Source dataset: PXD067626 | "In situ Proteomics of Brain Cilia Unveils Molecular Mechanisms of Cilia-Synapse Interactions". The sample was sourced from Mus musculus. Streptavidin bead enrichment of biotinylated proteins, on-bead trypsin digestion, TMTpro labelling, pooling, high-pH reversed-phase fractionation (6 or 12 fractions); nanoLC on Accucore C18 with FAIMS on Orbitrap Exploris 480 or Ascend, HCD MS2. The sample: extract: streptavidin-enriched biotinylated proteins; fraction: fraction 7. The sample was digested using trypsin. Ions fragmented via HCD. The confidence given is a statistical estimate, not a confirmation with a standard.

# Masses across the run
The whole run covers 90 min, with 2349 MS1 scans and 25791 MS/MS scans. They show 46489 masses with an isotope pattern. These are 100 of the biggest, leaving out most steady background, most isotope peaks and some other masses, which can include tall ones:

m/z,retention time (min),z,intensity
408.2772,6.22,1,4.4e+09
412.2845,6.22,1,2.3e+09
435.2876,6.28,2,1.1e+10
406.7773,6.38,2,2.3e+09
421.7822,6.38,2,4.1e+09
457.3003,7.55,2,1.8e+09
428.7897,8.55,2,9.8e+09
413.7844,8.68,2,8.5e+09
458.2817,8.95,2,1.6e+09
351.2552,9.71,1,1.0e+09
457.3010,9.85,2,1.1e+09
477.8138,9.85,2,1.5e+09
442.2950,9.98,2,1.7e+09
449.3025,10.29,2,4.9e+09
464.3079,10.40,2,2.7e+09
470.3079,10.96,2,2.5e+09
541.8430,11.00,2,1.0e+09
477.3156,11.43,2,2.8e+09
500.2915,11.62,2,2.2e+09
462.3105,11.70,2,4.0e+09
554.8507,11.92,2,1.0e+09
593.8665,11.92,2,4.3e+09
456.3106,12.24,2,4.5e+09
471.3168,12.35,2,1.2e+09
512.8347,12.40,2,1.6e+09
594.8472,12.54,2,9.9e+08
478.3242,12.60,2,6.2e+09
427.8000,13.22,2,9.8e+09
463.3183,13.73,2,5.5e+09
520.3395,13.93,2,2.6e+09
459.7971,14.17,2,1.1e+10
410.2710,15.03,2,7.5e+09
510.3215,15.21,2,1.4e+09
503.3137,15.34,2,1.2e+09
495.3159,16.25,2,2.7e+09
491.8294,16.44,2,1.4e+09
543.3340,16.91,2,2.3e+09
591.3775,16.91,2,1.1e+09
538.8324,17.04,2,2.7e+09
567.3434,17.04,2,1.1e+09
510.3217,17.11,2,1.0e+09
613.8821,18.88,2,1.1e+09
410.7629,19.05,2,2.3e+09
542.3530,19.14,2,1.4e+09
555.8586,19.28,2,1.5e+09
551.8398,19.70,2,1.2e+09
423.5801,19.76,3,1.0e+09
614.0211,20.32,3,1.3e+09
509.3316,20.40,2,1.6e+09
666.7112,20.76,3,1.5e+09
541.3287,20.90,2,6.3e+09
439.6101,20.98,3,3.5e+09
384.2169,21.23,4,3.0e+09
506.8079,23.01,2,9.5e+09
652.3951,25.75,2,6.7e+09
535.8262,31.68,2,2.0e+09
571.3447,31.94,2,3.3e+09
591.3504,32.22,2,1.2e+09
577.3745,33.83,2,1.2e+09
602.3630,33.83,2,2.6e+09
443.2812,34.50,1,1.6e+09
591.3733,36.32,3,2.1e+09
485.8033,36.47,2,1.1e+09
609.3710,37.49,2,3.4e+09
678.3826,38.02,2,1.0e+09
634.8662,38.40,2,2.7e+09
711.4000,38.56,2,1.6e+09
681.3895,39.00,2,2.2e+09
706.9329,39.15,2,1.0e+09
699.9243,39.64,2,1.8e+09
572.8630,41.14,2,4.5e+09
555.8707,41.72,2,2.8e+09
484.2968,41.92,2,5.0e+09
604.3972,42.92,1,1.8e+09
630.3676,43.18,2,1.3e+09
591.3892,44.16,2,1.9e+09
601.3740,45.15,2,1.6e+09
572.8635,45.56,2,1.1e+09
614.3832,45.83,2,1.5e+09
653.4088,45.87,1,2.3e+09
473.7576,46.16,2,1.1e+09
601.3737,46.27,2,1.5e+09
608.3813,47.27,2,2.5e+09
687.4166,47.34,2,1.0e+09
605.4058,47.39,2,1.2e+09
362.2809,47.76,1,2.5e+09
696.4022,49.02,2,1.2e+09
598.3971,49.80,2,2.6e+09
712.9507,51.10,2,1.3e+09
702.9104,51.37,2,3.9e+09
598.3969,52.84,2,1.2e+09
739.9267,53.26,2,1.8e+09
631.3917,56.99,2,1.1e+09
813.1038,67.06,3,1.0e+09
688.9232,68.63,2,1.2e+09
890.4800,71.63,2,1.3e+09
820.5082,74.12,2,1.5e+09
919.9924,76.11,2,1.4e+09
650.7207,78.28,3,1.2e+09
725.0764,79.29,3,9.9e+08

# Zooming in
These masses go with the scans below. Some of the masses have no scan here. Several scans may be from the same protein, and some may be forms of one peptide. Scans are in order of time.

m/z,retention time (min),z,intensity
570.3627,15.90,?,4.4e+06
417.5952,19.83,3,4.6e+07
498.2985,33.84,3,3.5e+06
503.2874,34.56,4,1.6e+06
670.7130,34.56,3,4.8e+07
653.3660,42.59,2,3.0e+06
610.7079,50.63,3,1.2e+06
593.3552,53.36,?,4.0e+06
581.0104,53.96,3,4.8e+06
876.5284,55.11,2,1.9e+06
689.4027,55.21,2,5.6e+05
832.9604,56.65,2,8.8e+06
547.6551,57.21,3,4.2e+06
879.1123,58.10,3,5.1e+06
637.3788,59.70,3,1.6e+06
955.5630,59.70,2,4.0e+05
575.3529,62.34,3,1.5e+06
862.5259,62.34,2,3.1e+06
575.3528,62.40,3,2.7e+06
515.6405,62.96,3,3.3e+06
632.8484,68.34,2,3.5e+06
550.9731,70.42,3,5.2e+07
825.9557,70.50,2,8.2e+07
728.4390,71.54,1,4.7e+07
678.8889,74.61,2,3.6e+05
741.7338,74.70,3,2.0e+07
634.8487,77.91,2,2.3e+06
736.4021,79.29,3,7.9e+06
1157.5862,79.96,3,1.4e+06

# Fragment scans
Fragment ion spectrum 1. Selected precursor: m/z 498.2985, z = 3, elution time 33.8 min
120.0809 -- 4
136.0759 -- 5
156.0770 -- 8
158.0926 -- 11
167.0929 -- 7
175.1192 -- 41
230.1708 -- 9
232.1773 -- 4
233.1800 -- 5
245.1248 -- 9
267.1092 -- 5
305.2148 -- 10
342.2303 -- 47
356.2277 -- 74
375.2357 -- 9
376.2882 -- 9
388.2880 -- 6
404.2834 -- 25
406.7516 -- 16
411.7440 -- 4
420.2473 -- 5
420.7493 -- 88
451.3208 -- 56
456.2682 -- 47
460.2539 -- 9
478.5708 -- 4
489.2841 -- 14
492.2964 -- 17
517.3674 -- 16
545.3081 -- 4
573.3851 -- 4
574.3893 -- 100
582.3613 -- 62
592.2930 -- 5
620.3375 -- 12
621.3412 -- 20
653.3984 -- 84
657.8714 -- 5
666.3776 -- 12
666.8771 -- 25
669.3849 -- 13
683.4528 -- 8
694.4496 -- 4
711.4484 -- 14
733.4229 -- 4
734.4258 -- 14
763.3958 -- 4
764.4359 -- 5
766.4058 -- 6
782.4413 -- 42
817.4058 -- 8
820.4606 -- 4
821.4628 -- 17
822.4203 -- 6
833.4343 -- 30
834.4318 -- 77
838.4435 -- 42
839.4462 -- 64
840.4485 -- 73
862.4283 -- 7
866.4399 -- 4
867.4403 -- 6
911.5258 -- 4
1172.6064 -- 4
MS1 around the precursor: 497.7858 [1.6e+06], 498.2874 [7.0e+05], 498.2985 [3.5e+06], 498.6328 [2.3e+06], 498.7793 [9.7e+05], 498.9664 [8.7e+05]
Assignment: (tmtpro)-VLGHEAMK(tmtpro)
Est. probability: 0.99
Matched peaks: 574.39 b3; 420.75 b5^2; 653.40 y3; 356.23 b4^2; 582.36 y2; 451.32 y1; 456.27 b6^2; 782.44 y4; 404.28 b1; 492.30 precursor-18^3; 517.37 b2; 711.45 b4; 305.21 whole tag; 460.25 y5^2; 376.29 a1; 683.45 a4; 764.44 y4-18; 267.11 int(HE); 411.74 b5-18^2; 545.31 y7^2; 911.53 b6

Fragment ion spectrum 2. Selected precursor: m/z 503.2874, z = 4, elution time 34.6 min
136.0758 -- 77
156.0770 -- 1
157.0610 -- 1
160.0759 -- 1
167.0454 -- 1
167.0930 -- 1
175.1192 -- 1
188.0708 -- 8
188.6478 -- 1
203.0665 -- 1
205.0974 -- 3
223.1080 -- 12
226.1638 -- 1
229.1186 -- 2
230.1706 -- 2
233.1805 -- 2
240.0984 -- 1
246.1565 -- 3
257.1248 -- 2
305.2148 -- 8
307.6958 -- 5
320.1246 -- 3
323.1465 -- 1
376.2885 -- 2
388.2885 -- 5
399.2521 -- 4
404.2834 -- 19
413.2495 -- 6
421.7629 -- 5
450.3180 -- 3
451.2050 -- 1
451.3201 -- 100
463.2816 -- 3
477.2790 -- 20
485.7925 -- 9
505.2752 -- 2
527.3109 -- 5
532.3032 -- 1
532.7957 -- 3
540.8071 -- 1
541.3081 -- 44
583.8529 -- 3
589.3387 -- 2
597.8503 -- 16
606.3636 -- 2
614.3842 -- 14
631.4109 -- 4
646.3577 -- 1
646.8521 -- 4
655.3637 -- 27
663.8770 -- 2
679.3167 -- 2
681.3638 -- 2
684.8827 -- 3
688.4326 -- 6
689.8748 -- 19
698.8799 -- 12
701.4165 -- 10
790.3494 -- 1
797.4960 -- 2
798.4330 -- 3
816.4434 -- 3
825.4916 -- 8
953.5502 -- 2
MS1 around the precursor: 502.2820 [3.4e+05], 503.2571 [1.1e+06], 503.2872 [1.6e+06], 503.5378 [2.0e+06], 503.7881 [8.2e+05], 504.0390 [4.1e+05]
Assignment: (tmtpro)-VVQGHQQLDSYK(tmtpro)
Est. probability: 0.99
Matched peaks: 451.32 y1; 136.08 Y immonium; 541.31 b7^2; 655.36 b9^2; 477.28 b6^2; 404.28 b1; 689.87 b10-18^2; 597.85 b8^2; 614.38 y2; 698.88 b10^2; 701.42 y3; 825.49 b5; 305.21 whole tag; 688.43 b4; 413.25 b5^2; 307.70 y2^2; 646.85 b9-17^2; 631.41 b3; 816.44 y4; 532.80 b7-17^2; 798.43 y4-18; 681.36 y9-18^2; 953.55 b6; 589.34 b8-17^2; 376.29 a1; 797.50 a5; 229.12 int(LD); 257.12 int(QQ); 226.16 y1^2; 203.07 int(DS); 532.30 b7-18^2; 323.15 int(QGH); 451.21 int(QGHQ); 646.36 b9-18^2

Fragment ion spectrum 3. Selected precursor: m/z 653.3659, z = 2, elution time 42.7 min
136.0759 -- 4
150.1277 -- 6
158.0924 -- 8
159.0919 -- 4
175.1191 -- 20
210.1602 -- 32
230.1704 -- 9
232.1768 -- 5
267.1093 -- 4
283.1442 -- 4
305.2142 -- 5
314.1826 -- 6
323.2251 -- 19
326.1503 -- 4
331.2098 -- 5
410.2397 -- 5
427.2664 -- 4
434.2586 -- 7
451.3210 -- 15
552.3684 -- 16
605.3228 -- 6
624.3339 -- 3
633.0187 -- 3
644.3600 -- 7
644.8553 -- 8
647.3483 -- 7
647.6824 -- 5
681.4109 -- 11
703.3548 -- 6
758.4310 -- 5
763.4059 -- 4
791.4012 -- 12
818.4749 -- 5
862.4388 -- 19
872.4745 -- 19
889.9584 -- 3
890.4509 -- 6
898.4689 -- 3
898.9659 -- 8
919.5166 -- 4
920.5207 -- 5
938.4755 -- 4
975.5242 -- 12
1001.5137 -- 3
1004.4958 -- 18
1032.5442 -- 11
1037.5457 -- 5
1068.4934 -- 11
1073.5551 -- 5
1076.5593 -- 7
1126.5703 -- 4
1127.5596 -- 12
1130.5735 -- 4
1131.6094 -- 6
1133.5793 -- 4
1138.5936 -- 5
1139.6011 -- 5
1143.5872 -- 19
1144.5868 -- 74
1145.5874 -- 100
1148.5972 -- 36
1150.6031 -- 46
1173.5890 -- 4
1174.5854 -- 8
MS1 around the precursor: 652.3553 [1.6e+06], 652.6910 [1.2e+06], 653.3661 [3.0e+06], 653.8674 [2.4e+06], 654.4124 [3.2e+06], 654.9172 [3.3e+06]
Assignment: (tmtpro)-ENGWAIGVR
Est. probability: 0.99
Matched peaks: 175.12 y1; 862.44 b5; 872.47 y8; 791.40 b4; 975.52 b6; 1032.54 b7; 158.09 y1-17; 644.86 precursor-17^2; 644.36 precursor-18^2; 434.26 b1; 314.18 y3-17; 605.32 b3; 1131.61 b8; 758.43 y7; 305.21 whole tag; 331.21 y3; 427.27 y4-17; 763.41 a4; 159.09 W immonium

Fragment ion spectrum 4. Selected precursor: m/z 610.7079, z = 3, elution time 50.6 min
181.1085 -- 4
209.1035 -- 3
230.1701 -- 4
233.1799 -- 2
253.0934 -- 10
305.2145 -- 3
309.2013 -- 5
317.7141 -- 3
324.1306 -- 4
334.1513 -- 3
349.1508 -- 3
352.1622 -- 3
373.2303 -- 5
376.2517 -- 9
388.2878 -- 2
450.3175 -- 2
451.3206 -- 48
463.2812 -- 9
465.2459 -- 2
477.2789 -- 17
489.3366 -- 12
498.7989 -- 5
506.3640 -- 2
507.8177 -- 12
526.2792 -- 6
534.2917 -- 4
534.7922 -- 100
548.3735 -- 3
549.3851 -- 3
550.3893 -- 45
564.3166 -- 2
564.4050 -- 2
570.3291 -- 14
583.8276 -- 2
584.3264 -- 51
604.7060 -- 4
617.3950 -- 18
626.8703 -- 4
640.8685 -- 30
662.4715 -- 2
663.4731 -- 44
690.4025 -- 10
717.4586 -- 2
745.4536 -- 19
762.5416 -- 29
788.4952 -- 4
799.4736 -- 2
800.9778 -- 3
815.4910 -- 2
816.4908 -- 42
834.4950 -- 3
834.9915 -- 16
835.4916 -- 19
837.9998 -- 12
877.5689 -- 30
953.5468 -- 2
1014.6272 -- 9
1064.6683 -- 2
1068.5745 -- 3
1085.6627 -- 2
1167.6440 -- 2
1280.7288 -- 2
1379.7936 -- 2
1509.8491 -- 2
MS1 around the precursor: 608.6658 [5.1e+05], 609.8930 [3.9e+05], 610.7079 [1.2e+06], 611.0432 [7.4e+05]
Assignment: (tmtpro)-ALQQAHDVLVK(tmtpro)
Est. probability: 0.99
Matched peaks: 534.79 b7^2; 584.33 b8^2; 451.32 y1; 550.39 y2; 663.47 y3; 816.49 b5; 640.87 b9^2; 877.57 y5; 762.54 y4; 745.45 b4; 617.40 b3; 477.28 b6^2; 489.34 b2; 507.82 y6^2; 253.09 int(HD); 690.40 b10^2; 1014.63 y6; 376.25 b1; 526.28 b7-17^2; 181.11 int(AH-28); 604.71 precursor-18^3; 788.50 a5; 324.13 int(AHD); 1068.57 b7; 352.16 int(HDV); 305.21 whole tag; 209.10 int(AH); 717.46 a4; 1280.73 b9; 1167.64 b8; 1085.66 y7; 953.55 b6; 465.25 int(HDVL); 1379.79 b10

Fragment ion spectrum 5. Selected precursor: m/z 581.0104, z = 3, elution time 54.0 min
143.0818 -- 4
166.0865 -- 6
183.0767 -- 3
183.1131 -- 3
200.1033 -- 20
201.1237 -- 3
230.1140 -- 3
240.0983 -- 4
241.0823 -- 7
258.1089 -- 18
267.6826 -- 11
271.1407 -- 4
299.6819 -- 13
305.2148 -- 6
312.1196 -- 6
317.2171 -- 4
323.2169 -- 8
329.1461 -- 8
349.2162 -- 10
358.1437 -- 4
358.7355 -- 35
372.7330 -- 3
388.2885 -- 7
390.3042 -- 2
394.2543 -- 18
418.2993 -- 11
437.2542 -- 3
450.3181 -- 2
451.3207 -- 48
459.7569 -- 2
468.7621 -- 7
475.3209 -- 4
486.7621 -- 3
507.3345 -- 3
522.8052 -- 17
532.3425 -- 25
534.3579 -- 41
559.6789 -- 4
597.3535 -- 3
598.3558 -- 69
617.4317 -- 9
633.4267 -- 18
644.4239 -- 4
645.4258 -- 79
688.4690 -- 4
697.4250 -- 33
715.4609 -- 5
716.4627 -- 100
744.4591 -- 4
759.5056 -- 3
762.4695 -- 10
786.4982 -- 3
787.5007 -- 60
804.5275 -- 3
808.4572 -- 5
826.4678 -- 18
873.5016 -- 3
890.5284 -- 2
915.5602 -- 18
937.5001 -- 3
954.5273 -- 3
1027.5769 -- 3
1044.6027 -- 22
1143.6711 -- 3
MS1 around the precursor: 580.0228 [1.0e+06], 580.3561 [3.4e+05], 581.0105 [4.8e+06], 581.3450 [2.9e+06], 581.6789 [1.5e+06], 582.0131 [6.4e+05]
Assignment: (tmtpro)-IGGLAAQEVM(ox)K(tmtpro)
Est. probability: 0.99
Matched peaks: 716.46 b5; 645.43 b4; 598.36 y2; 787.50 b6; 451.32 y1; 534.36 y2-64; 697.43 y3; 532.34 b3; 1044.60 b8; 200.10 int(AQ); 633.43 y3-64; 826.47 y4; 258.11 int(QE); 915.56 b7; 299.68 y2^2; 418.30 b1; 267.68 y2-64^2; 762.47 y4-64; 349.22 y3^2; 617.43 a4; 329.15 int(AQE); 468.76 y5-18^2; 305.21 whole tag; 808.46 y4-18; 240.10 int(QE-18); 143.08 int(AA); 317.22 y3-64^2; 688.47 a5; 559.68 precursor-64^3; 271.14 int(AAQ); 475.32 b2; 954.53 y5; 759.51 a6; 937.50 y5-17; 1027.58 b8-17; 230.11 int(QE-28); 1143.67 b9; 390.30 a1; 890.53 y5-64

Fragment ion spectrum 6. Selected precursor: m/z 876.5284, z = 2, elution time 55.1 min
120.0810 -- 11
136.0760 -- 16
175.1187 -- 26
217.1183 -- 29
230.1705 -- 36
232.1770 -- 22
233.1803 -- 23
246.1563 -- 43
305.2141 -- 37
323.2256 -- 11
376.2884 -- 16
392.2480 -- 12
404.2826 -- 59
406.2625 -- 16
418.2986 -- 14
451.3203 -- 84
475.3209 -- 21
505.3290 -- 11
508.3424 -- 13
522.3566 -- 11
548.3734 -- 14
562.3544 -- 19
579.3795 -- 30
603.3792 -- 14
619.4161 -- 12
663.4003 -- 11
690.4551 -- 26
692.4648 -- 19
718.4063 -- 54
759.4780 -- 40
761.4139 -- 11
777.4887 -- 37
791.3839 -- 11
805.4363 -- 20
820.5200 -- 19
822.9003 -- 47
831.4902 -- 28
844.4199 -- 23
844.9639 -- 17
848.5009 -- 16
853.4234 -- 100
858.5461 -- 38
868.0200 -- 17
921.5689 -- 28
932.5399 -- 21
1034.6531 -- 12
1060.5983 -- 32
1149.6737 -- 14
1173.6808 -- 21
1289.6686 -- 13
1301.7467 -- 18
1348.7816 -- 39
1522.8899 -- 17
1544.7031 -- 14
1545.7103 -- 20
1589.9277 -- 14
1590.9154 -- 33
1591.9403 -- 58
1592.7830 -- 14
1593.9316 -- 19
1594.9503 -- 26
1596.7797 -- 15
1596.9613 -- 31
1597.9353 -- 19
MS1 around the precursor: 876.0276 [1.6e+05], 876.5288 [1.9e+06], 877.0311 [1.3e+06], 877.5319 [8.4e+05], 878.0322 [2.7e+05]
Assignment: (tmtpro)-VAQDITQLQK(tmtpro)
Est. probability: 0.99
Matched peaks: 451.32 y1; 404.28 b1; 718.41 b4; 1348.78 y9; 305.21 whole tag; 1060.60 b7; 579.38 y2; 921.57 y5; 831.49 b5; 475.32 b2; 1173.68 b8; 932.54 b6; 692.46 y3; 820.52 y4; 562.35 y2-17; 1301.75 b9; 868.02 precursor-17^2; 376.29 a1; 603.38 b3; 1149.67 y7; 1034.65 y6

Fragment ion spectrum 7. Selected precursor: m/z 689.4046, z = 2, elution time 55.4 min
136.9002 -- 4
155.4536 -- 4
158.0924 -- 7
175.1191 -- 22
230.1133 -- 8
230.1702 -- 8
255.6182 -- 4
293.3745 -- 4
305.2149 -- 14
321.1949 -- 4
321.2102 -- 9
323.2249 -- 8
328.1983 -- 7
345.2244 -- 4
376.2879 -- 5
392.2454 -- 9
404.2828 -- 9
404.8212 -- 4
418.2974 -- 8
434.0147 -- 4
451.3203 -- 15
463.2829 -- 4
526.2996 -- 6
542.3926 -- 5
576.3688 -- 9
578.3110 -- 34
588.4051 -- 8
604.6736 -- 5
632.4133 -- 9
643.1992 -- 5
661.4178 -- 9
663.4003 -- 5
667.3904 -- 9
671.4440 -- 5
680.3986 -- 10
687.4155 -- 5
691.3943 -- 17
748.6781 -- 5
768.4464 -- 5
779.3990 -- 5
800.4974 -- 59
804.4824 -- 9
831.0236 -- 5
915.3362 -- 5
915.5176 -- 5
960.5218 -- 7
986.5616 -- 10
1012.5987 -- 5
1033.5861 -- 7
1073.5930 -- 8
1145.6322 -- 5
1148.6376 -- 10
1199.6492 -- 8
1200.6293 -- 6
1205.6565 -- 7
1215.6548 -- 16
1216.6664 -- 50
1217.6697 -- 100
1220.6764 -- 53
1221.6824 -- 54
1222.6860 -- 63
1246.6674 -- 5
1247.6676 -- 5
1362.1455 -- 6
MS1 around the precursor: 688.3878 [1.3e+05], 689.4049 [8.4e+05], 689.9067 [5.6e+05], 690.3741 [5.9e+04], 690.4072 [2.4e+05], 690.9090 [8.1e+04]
Assignment: (tmtpro)-SADILTQIGR
Est. probability: 0.99
Matched peaks: 800.50 y7; 578.31 b3; 175.12 y1; 691.39 b4; 305.21 whole tag; 986.56 y9; 680.40 precursor-18^2; 392.25 b1; 804.48 b5; 158.09 y1-17; 1033.59 b7; 328.20 y3-17; 915.52 y8; 687.42 y6; 663.40 a4; 463.28 b2; 345.22 y3

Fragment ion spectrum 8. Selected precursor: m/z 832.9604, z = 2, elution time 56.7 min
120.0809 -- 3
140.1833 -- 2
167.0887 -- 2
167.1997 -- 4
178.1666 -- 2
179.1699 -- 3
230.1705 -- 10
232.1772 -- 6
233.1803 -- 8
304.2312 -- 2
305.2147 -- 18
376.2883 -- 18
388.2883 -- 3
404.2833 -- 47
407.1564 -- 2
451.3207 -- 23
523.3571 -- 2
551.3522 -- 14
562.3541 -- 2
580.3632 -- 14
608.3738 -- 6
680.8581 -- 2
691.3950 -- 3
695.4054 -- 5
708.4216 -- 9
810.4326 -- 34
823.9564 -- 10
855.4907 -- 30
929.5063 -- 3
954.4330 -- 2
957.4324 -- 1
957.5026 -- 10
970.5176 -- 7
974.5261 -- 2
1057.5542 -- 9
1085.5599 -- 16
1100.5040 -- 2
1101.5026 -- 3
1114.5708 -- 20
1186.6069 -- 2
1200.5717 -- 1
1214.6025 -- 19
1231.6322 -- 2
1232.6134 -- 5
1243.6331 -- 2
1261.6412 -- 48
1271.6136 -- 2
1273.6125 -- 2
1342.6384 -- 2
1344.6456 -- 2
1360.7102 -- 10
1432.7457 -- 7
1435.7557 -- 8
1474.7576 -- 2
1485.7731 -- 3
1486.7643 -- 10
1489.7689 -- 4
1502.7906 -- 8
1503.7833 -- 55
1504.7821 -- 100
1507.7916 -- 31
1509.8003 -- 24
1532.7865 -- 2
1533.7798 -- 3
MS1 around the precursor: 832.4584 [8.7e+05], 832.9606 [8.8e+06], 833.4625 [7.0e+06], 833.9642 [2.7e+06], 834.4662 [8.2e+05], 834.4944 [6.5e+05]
Assignment: (tmtpro)-VFGSDFQEK(tmtpro)
Est. probability: 0.99
Matched peaks: 1261.64 y8; 404.28 b1; 810.43 b5; 855.49 y4; 451.32 y1; 1114.57 y7; 1214.60 b8; 305.21 whole tag; 376.29 a1; 1085.56 b7; 580.36 y2; 551.35 b2; 823.96 precursor-18^2; 957.50 b6; 1057.55 y6; 708.42 y3; 970.52 y5; 608.37 b3; 695.41 b4; 691.40 y3-17; 929.51 a6; 120.08 F immonium; 523.36 a2; 1243.63 y8-18; 1186.61 a8; 562.35 y2-18; 407.16 int(FGSD)

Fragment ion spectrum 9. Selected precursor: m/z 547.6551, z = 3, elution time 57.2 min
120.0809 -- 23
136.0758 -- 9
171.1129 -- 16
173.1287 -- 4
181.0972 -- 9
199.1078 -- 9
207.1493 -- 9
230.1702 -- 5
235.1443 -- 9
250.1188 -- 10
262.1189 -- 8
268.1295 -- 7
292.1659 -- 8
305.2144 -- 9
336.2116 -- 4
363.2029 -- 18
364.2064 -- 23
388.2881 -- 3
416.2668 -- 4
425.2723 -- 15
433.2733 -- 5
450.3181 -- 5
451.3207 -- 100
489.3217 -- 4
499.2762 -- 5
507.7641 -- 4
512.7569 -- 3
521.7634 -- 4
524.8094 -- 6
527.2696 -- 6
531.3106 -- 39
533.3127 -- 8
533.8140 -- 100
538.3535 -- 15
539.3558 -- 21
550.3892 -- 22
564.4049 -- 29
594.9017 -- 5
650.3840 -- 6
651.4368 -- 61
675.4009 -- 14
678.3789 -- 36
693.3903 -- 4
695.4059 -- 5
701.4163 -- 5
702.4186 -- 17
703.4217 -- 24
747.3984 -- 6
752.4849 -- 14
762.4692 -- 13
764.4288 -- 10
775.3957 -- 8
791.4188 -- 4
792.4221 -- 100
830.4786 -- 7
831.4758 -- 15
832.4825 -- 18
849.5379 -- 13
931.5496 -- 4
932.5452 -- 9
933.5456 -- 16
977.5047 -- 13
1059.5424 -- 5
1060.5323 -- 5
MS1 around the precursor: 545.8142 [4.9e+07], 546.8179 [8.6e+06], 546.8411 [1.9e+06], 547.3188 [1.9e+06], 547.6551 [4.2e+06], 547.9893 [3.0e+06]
Assignment: (tmtpro)-PEFNPTSIK(tmtpro)
Est. probability: 0.99
Matched peaks: 792.42 b4; 451.32 y1; 651.44 y3; 531.31 b2; 678.38 b3; 564.40 y2; 120.08 F immonium; 171.11 int(PT-28); 425.27 y5^2; 752.48 y4; 849.54 y5; 764.43 a4; 181.10 int(PT-18); 199.11 int(PT); 305.21 whole tag; 262.12 int(FN); 775.40 b4-17; 650.38 a3; 1059.54 b7-18; 1060.53 b7-17; 416.27 y5-18^2

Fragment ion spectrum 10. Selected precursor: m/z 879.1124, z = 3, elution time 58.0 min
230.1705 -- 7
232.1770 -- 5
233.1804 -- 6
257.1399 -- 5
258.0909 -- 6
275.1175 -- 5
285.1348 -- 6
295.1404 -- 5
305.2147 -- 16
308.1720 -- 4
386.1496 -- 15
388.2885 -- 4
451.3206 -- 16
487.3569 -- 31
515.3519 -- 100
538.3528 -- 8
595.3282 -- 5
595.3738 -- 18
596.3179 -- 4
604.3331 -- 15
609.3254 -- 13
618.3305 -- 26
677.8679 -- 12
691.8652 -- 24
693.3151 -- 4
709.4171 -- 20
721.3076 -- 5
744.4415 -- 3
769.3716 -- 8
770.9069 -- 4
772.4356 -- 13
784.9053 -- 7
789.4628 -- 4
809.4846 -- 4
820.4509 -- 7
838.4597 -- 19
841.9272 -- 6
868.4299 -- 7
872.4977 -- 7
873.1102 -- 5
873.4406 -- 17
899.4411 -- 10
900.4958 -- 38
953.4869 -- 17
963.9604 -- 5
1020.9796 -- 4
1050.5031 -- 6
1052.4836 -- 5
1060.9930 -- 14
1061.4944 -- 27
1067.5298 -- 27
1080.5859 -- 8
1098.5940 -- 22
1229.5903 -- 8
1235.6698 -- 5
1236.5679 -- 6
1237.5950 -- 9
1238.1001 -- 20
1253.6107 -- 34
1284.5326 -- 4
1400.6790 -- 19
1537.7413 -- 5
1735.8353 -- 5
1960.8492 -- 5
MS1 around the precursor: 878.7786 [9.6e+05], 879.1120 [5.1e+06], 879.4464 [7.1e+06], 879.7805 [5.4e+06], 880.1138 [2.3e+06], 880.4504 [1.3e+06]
Assignment: (tmtpro)-PIPC(cam)QPTHFWNDENGSK(tmtpro)
Est. probability: 0.99
Matched peaks: 515.35 b2; 900.50 b5; 1253.61 y8; 487.36 a2; 1061.49 y15^2 13C; 1067.53 y7; 618.33 b8^2; 691.87 b9^2; 1098.59 b7; 709.42 y4; 838.46 y5; 1400.68 y9; 595.37 y3; 873.44 precursor-17^3; 953.49 y6; 451.32 y1; 305.21 whole tag; 386.15 int(PC(cam)Q); 1060.99 y15^2; 609.33 b8-18^2; 772.44 b4; 899.44 b12^2; 538.35 y2; 769.37 y10^2; 1080.59 b7-18; 868.43 y12^2; 784.91 b10^2; 872.50 a5; 820.45 y5-18; 1050.50 y7-17; 258.09 int(PC(cam)); 285.13 int(HF); 841.93 b11^2; 1735.84 y12; 257.14 int(HF-28); 721.31 int(PC(cam)QPTH); 963.96 b13^2; 1537.74 y10; 1052.48 y15-17^2; 873.11 precursor-18^3; 1020.98 b14^2; 744.44 a4

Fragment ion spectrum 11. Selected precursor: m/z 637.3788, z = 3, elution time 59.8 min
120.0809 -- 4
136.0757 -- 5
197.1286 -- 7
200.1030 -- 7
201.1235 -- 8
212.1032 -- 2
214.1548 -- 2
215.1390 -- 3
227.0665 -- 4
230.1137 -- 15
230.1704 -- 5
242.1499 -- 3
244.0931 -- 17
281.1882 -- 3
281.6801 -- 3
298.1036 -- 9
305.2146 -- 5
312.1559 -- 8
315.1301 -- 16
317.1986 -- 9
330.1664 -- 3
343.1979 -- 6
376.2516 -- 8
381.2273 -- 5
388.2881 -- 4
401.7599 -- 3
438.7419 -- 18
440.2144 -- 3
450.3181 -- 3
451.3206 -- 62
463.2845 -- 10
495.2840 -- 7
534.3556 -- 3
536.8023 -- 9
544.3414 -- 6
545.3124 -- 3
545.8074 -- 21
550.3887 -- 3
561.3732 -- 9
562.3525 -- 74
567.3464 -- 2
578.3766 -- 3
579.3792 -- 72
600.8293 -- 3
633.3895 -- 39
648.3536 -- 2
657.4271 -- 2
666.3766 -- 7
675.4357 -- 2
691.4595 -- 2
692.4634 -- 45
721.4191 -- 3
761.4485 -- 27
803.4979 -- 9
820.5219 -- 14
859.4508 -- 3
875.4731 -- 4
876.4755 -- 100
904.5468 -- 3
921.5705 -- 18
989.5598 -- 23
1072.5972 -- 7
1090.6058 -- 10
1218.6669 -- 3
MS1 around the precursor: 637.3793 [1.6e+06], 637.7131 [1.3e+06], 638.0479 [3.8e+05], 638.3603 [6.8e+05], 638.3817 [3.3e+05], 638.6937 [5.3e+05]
Against scan 6, the neutral mass is about 158.07 Da heavier. Shared peaks include that scan's y1, y2, y3, y4 and y5. Shifted by that mass: scan 6's b1 to 562.35 (b3 here), b2 to 633.39 (b4 here), b3 to 761.45 (b5 here), b4 to 876.48 (b6 here), b5 to 989.56 (b7 here).
Assignment: (tmtpro)-ASVAQDITQLQK(tmtpro)
Est. probability: 0.99
Matched peaks: 876.48 b6; 562.35 b3; 579.38 y2; 451.32 y1; 692.46 y3; 633.39 b4; 761.45 b5; 989.56 b7; 921.57 y5; 244.09 int(QD); 315.13 int(AQD); 230.11 int(TQ); 820.52 y4; 463.28 b2; 1090.61 b8; 803.50 y4-17; 376.25 b1; 312.16 int(DIT-18); 1072.60 b8-18; 200.10 int(AQ); 197.13 int(IT-18); 666.38 y9-17^2; 544.34 b3-18; 343.20 int(ITQ); 305.21 whole tag; 534.36 a3; 242.15 int(QL); 330.17 int(DIT); 281.68 y2-17^2; 904.55 y5-17; 1218.67 b9; 859.45 b6-17; 215.14 int(IT); 212.10 int(TQ-18); 214.15 int(QL-28); 675.44 y3-17

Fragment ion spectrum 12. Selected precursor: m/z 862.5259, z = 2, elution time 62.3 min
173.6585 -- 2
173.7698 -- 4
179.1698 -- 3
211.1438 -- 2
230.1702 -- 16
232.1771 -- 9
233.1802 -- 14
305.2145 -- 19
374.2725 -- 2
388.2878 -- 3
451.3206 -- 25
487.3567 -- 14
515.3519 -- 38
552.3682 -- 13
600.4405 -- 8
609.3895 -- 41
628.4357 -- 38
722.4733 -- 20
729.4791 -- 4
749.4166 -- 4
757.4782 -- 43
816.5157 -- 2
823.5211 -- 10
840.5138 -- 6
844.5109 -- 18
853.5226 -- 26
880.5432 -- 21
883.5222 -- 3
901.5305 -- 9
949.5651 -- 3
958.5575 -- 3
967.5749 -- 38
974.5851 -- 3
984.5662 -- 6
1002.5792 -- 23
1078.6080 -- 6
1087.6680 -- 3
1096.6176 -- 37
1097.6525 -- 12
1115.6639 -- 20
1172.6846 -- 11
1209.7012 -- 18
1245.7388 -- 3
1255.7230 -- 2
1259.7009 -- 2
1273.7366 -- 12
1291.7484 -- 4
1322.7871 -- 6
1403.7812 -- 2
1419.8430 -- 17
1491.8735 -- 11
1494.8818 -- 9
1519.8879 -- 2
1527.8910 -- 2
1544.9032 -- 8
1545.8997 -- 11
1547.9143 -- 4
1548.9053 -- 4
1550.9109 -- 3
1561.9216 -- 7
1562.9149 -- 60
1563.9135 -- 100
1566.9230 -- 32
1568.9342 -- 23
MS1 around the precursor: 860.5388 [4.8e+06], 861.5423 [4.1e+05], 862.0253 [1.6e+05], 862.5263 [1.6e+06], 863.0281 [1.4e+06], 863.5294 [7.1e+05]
Assignment: (tmtpro)-PLLESGTLGTK(tmtpro)
Est. probability: 0.99
Matched peaks: 757.48 b4; 609.39 y3; 628.44 b3; 515.35 b2; 967.57 y7; 1096.62 y8; 853.52 precursor-18^2; 451.32 y1; 1002.58 b7; 880.54 y6; 722.47 y4; 1115.66 b8; 305.21 whole tag; 1209.70 y9; 844.51 b5; 487.36 a2; 552.37 y2; 1097.65 b8-18; 1273.74 b10; 1172.68 b9; 823.52 y5; 901.53 b6; 600.44 a3; 984.57 b7-18; 1078.61 y8-18; 1322.79 y10; 729.48 a4; 974.59 a7; 949.57 y7-18; 883.52 b6-18; 1245.74 a10; 1087.67 a8; 816.52 a5; 374.27 a1; 1255.72 b10-18

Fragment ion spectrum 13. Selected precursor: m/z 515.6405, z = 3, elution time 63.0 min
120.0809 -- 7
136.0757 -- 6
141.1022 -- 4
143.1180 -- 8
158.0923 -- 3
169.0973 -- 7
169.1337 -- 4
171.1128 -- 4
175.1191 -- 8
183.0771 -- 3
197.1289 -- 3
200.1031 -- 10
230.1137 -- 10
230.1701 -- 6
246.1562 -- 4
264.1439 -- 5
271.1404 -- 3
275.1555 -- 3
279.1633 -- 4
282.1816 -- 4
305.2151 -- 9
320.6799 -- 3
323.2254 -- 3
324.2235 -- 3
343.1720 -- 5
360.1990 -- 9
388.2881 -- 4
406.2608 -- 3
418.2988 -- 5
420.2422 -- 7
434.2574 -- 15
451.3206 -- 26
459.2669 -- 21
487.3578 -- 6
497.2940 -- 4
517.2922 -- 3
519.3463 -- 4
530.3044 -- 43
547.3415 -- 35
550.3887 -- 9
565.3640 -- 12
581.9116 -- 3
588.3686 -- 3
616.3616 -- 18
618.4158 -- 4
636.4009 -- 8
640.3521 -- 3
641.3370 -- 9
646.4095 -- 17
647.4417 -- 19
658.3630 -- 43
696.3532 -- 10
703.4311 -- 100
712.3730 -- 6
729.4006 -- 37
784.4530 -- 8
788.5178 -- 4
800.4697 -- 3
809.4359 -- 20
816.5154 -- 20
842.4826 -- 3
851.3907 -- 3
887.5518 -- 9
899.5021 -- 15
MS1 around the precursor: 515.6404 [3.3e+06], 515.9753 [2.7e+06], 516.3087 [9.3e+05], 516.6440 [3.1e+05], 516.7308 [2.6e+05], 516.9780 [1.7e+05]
Assignment: (tmtpro)-ELVGLAQAVNAR
Est. probability: 0.99
Matched peaks: 703.43 b4; 658.36 y6; 530.30 y5; 729.40 y7; 547.34 b2; 459.27 y4; 816.52 b5; 646.41 b3; 434.26 b1; 899.50 y9; 200.10 int(AQ); 887.55 b6; 305.22 whole tag; 641.34 y6-17; 360.20 y3; 143.12 int(GL-28); 175.12 y1; 712.37 y7-17; 343.17 y3-17; 788.52 a5; 519.35 a2; 171.11 int(GL); 246.16 y2; 618.42 a3; 406.26 a1; 842.48 y8; 158.09 y1-17; 271.14 int(AQA)

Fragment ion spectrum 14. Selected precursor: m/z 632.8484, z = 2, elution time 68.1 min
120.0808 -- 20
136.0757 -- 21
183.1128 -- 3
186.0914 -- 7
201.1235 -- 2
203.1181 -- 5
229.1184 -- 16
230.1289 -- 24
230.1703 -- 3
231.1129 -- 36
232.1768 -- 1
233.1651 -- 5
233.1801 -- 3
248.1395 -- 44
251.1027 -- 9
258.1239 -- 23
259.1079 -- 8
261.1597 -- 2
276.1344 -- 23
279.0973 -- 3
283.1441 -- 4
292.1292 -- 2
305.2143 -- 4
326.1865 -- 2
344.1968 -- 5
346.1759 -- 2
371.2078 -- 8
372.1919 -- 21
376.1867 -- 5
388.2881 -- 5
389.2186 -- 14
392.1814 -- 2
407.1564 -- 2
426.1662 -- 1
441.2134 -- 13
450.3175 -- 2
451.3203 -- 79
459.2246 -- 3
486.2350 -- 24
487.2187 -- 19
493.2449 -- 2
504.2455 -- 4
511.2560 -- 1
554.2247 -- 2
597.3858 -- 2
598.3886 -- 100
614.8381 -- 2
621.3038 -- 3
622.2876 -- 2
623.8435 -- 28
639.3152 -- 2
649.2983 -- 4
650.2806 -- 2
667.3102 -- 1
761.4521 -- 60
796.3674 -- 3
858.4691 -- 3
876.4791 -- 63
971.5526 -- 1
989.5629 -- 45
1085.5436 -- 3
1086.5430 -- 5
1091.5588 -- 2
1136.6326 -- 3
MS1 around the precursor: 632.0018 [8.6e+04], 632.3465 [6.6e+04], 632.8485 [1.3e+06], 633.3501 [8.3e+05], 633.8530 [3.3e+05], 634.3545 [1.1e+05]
Assignment: QFLDYFK(tmtpro)
Est. probability: 0.99
Matched peaks: 598.39 y2; 451.32 y1; 876.48 y4; 761.45 y3; 989.56 y5; 248.14 a2; 623.84 precursor-18^2; 486.24 b4-18; 258.12 b2-18; 276.13 b2; 372.19 b3-17; 136.08 Y immonium; 120.08 F immonium; 487.22 b4-17; 229.12 int(LD); 389.22 b3; 251.10 int(DY-28); 371.21 b3-18; 259.11 b2-17; 376.19 int(FLD); 233.17 int(FL-28); 305.21 whole tag; 504.25 b4; 649.30 b5-18; 1136.63 y6; 279.10 int(DY); 858.47 y4-18; 796.37 b6-18; 392.18 int(LDY); 201.12 int(LD-28); 261.16 int(FL); 639.32 a5; 650.28 b5-17; 667.31 b5; 971.55 y5-18; 426.17 int(DYF)

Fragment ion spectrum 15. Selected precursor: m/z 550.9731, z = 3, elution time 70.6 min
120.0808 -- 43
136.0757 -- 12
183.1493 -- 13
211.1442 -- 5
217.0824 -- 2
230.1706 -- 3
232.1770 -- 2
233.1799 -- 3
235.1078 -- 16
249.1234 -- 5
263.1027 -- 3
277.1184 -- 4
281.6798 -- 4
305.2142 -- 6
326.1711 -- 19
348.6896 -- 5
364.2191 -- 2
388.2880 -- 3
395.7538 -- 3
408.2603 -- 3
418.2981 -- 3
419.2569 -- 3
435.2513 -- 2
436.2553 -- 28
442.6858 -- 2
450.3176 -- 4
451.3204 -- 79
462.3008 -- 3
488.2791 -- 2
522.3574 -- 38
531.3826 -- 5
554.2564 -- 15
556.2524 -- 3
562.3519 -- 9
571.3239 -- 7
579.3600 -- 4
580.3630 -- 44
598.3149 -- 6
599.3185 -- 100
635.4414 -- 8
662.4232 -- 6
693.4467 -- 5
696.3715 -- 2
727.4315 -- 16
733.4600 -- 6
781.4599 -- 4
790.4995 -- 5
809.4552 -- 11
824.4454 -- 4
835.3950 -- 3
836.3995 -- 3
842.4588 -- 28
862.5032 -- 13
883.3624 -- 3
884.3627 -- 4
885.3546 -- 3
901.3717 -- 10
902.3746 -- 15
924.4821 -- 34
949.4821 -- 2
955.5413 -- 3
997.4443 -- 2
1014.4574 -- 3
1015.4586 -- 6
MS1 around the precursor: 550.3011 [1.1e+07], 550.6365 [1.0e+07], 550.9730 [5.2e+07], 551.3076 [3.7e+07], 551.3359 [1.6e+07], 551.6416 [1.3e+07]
Assignment: (tmtpro)-MYPIDFEK(tmtpro)
Est. probability: 0.99
Matched peaks: 599.32 b2; 451.32 y1; 580.36 y2; 120.08 F immonium; 924.48 b5; 842.46 y4; 436.26 b1; 326.17 int(PID); 727.43 y3; 235.11 int(DF-28); 183.15 int(PI-28); 136.08 Y immonium; 809.46 b4; 562.35 y2-18; 571.32 a2; 305.21 whole tag; 211.14 int(PI); 249.12 int(FE-28); 781.46 a4; 824.45 y4-18; 277.12 int(FE); 281.68 y2-18^2; 263.10 int(DF); 408.26 a1; 955.54 y5; 696.37 b3; 364.22 y3^2

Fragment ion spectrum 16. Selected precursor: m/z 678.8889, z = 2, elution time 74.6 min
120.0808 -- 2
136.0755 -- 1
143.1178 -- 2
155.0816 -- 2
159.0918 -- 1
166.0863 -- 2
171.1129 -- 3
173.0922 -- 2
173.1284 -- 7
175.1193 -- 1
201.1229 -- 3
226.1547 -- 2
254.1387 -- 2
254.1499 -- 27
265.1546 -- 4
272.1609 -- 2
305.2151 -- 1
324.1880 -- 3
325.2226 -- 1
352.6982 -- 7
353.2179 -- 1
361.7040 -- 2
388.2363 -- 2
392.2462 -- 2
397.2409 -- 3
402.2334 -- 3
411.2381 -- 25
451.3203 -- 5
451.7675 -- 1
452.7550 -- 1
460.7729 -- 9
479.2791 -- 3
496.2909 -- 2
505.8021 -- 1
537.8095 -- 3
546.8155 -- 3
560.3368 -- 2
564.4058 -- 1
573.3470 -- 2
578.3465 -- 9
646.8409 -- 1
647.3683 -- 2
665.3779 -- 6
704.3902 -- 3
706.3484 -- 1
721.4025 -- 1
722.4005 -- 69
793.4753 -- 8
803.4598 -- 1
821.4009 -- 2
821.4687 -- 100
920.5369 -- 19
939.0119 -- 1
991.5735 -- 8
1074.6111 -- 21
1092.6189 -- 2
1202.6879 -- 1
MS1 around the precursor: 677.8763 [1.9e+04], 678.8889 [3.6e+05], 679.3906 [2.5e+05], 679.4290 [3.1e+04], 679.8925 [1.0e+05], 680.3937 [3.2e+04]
Assignment: (tmtpro)-SSVSGVVATVF
Est. probability: 0.99
Matched peaks: 821.47 b6; 722.40 b5; 254.15 int(VAT-18); 1074.61 b9-18; 920.54 b7; 578.35 b3; 793.48 a6; 991.57 b8; 173.13 int(TV-28); 665.38 b4; 265.15 y2; 479.28 b2; 201.12 int(TV); 704.39 b5-18; 171.11 int(VA); 155.08 int(AT-18); 1092.62 b9; 120.08 F immonium; 173.09 int(AT); 143.12 int(VA-28); 560.34 b3-18; 272.16 int(VAT); 647.37 b4-18; 166.09 y1; 392.25 b1; 803.46 b6-18; 305.22 whole tag

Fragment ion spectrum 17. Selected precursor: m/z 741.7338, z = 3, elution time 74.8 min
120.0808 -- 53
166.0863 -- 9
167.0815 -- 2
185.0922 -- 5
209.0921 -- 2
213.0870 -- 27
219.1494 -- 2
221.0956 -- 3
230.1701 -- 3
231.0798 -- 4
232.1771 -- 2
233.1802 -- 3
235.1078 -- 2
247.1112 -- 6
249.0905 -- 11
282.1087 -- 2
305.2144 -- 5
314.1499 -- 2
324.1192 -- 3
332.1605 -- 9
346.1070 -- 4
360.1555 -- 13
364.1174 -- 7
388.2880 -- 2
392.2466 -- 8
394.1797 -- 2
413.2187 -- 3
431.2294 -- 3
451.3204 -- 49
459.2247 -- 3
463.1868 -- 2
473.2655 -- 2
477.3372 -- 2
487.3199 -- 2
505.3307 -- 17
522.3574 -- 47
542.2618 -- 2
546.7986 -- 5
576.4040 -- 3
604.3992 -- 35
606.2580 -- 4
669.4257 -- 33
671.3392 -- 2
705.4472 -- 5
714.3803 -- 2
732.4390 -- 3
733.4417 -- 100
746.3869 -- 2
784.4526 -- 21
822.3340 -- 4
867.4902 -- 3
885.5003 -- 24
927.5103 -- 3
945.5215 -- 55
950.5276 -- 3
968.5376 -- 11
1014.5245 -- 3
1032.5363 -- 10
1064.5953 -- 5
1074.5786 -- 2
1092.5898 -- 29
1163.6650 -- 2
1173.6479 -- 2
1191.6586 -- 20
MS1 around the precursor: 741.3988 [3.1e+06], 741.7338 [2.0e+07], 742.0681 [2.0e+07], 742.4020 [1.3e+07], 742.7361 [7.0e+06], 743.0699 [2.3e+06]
Assignment: (tmtpro)-SLVEPDFVM(ox)TDFAK(tmtpro)
Est. probability: 0.99
Matched peaks: 733.44 b4; 945.52 b6; 120.08 F immonium; 451.32 y1; 522.36 y2; 604.40 b3; 669.43 y3; 1092.59 b7; 213.09 int(PD); 885.50 y5; 784.45 y4; 1191.66 b8; 505.33 b2; 360.16 int(PDF); 249.09 int(M(ox)T); 968.54 y6-64; 1032.54 y6; 392.25 b1; 364.12 int(M(ox)TD); 247.11 int(VM(ox)); 1064.60 a7; 705.45 a4; 185.09 int(PD-28); 305.21 whole tag; 346.11 int(M(ox)TD-18); 231.08 int(M(ox)T-18); 606.26 int(PDFVM(ox)); 927.51 b6-18; 1014.52 y6-18; 576.40 a3; 867.49 y5-18; 459.22 int(PDFV); 221.10 int(M(ox)T-28); 463.19 int(VM(ox)TD); 1074.58 b7-18; 1163.67 a8; 487.32 b2-18; 394.18 int(FVM(ox)); 1173.65 b8-18; 477.34 a2

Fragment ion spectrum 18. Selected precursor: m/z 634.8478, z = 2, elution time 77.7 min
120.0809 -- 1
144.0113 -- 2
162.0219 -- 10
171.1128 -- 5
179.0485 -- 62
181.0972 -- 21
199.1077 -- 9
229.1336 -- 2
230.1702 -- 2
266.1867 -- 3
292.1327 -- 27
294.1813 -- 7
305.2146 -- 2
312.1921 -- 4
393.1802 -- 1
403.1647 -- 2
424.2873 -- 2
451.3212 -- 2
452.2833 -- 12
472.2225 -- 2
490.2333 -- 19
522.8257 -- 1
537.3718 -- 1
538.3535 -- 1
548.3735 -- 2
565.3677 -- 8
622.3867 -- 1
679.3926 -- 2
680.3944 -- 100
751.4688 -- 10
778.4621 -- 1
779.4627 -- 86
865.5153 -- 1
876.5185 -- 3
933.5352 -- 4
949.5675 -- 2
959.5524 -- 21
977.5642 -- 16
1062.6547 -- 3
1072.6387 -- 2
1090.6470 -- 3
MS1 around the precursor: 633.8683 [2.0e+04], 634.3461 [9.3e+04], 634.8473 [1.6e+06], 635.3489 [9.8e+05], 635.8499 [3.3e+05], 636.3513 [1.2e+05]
Assignment: (tmtpro)-FIDVPTLC(cam)
Est. probability: 0.99
Matched peaks: 680.39 b3; 779.46 b4; 179.05 y1; 292.13 y2; 959.55 b6-18; 181.10 int(PT-18); 490.23 y4; 977.56 b6; 452.28 b1; 751.47 a4; 199.11 int(PT); 565.37 b2; 294.18 int(PTL-18); 171.11 int(PT-28); 312.19 int(PTL); 1090.65 b7; 876.52 b5; 1062.65 a7; 472.22 y4-18; 1072.64 b7-18; 424.29 a1; 949.57 a6; 305.21 whole tag; 537.37 a2; 393.18 y3; 120.08 F immonium

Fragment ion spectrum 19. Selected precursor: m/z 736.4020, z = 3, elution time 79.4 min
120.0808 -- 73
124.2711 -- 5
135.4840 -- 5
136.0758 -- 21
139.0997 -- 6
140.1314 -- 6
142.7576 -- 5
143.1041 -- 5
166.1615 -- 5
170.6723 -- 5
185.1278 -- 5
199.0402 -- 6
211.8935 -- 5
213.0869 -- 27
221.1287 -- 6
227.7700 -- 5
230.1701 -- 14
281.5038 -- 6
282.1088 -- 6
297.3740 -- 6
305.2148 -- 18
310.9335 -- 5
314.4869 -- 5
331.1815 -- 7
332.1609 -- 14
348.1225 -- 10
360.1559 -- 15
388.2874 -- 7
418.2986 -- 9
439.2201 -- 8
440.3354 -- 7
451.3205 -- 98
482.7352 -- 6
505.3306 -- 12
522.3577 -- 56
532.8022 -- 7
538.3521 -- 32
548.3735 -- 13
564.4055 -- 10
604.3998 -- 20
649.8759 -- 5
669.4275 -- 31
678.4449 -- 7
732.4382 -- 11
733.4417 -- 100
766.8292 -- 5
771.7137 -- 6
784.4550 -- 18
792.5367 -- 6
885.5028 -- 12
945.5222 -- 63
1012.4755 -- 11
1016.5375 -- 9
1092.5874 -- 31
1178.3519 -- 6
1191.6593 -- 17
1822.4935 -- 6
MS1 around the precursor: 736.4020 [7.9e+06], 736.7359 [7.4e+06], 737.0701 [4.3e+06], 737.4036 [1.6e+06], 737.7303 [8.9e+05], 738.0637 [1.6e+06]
Relative to scan 17, this peptide measures about 16.00 Da lighter. Recurring here: scan 17's b6, b7, b8, y1, y2, y3, y4 and y5. Shifted by that mass: scan 17's y6 to 1016.54.
Assignment: (tmtpro)-SLVEPDFVMTDFAK(tmtpro)
Est. probability: 0.99
Matched peaks: 733.44 b4; 451.32 y1; 120.08 F immonium; 945.52 b6; 522.36 y2; 1092.59 b7; 669.43 y3; 213.09 int(PD); 604.40 b3; 784.46 y4; 305.21 whole tag; 1191.66 b8; 360.16 int(PDF); 885.50 y5; 505.33 b2; 348.12 int(MTD); 1016.54 y6

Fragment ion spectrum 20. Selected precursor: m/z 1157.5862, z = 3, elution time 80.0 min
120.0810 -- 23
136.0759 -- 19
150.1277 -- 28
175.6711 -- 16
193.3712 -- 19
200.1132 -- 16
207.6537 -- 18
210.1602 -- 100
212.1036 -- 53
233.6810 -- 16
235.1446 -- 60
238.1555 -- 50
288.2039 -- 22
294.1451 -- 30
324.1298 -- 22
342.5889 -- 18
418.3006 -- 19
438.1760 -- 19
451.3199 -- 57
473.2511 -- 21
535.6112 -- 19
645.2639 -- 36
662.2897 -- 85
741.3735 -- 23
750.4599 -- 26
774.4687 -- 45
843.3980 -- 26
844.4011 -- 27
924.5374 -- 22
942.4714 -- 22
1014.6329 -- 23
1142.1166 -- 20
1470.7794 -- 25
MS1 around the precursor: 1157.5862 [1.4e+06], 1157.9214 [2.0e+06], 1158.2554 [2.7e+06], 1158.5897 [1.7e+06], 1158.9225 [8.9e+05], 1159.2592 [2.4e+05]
Assignment: unidentified

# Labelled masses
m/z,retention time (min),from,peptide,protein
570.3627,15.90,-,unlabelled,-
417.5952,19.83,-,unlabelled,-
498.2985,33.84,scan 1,(tmtpro)-VLGHEAMK(tmtpro),Uba1 (or a close relative)
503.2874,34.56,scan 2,(tmtpro)-VVQGHQQLDSYK(tmtpro),Uba1
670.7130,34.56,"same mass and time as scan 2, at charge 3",(tmtpro)-VVQGHQQLDSYK(tmtpro),Uba1
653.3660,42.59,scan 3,(tmtpro)-ENGWAIGVR,Thnsl1
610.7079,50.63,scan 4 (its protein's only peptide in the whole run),(tmtpro)-ALQQAHDVLVK(tmtpro),Dennd4c (rests on one peptide)
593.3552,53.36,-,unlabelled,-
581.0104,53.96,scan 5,(tmtpro)-IGGLAAQEVM(ox)K(tmtpro),Uba1
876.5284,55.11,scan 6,(tmtpro)-VAQDITQLQK(tmtpro),Dusp3
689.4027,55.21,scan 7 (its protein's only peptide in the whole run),(tmtpro)-SADILTQIGR,Tmem109 (rests on one peptide)
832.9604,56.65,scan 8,(tmtpro)-VFGSDFQEK(tmtpro),Uba1
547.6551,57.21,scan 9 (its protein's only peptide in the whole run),(tmtpro)-PEFNPTSIK(tmtpro),Dctn4 (rests on one peptide)
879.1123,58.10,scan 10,(tmtpro)-PIPC(cam)QPTHFWNDENGSK(tmtpro),Aacs
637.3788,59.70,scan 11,(tmtpro)-ASVAQDITQLQK(tmtpro),Dusp3
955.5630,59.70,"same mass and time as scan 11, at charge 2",(tmtpro)-ASVAQDITQLQK(tmtpro),Dusp3
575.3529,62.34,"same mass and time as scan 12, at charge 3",(tmtpro)-PLLESGTLGTK(tmtpro),Uba1 (or a close relative)
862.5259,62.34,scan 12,(tmtpro)-PLLESGTLGTK(tmtpro),Uba1 (or a close relative)
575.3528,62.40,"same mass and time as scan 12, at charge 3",(tmtpro)-PLLESGTLGTK(tmtpro),Uba1 (or a close relative)
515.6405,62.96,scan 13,(tmtpro)-ELVGLAQAVNAR,Uba1
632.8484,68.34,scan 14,QFLDYFK(tmtpro),Uba1 (or a close relative)
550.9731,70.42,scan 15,(tmtpro)-MYPIDFEK(tmtpro),Uba1 (or a close relative)
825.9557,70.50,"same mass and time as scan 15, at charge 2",(tmtpro)-MYPIDFEK(tmtpro),Uba1 (or a close relative)
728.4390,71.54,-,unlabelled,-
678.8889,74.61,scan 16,(tmtpro)-SSVSGVVATVF,Ndufa9
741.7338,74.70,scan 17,(tmtpro)-SLVEPDFVM(ox)TDFAK(tmtpro),Uba1
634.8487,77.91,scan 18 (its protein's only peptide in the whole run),(tmtpro)-FIDVPTLC(cam),Mpi (rests on one peptide)
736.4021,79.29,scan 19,(tmtpro)-SLVEPDFVMTDFAK(tmtpro),Uba1
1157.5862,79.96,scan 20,unlabelled,-

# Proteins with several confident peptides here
- Scans 1, 2, 5, 8, 12, 13, 14, 15, 17 and 19: 9 peptides of Ubiquitin-like modifier-activating enzyme 1 (Uba1, Q02053). These scans cover residues 61-68, 309-322, 357-368, 401-411, 457-465, 594-604, 844-851, 912-923 and 974-980 of its 1058 residues. 4 of the peptides could also come from a close relative.
- Scans 6 and 11: 2 peptides of Dual specificity protein phosphatase 3 (Dusp3, Q9D7X3). These scans cover residues 42-53 of its 185 residues.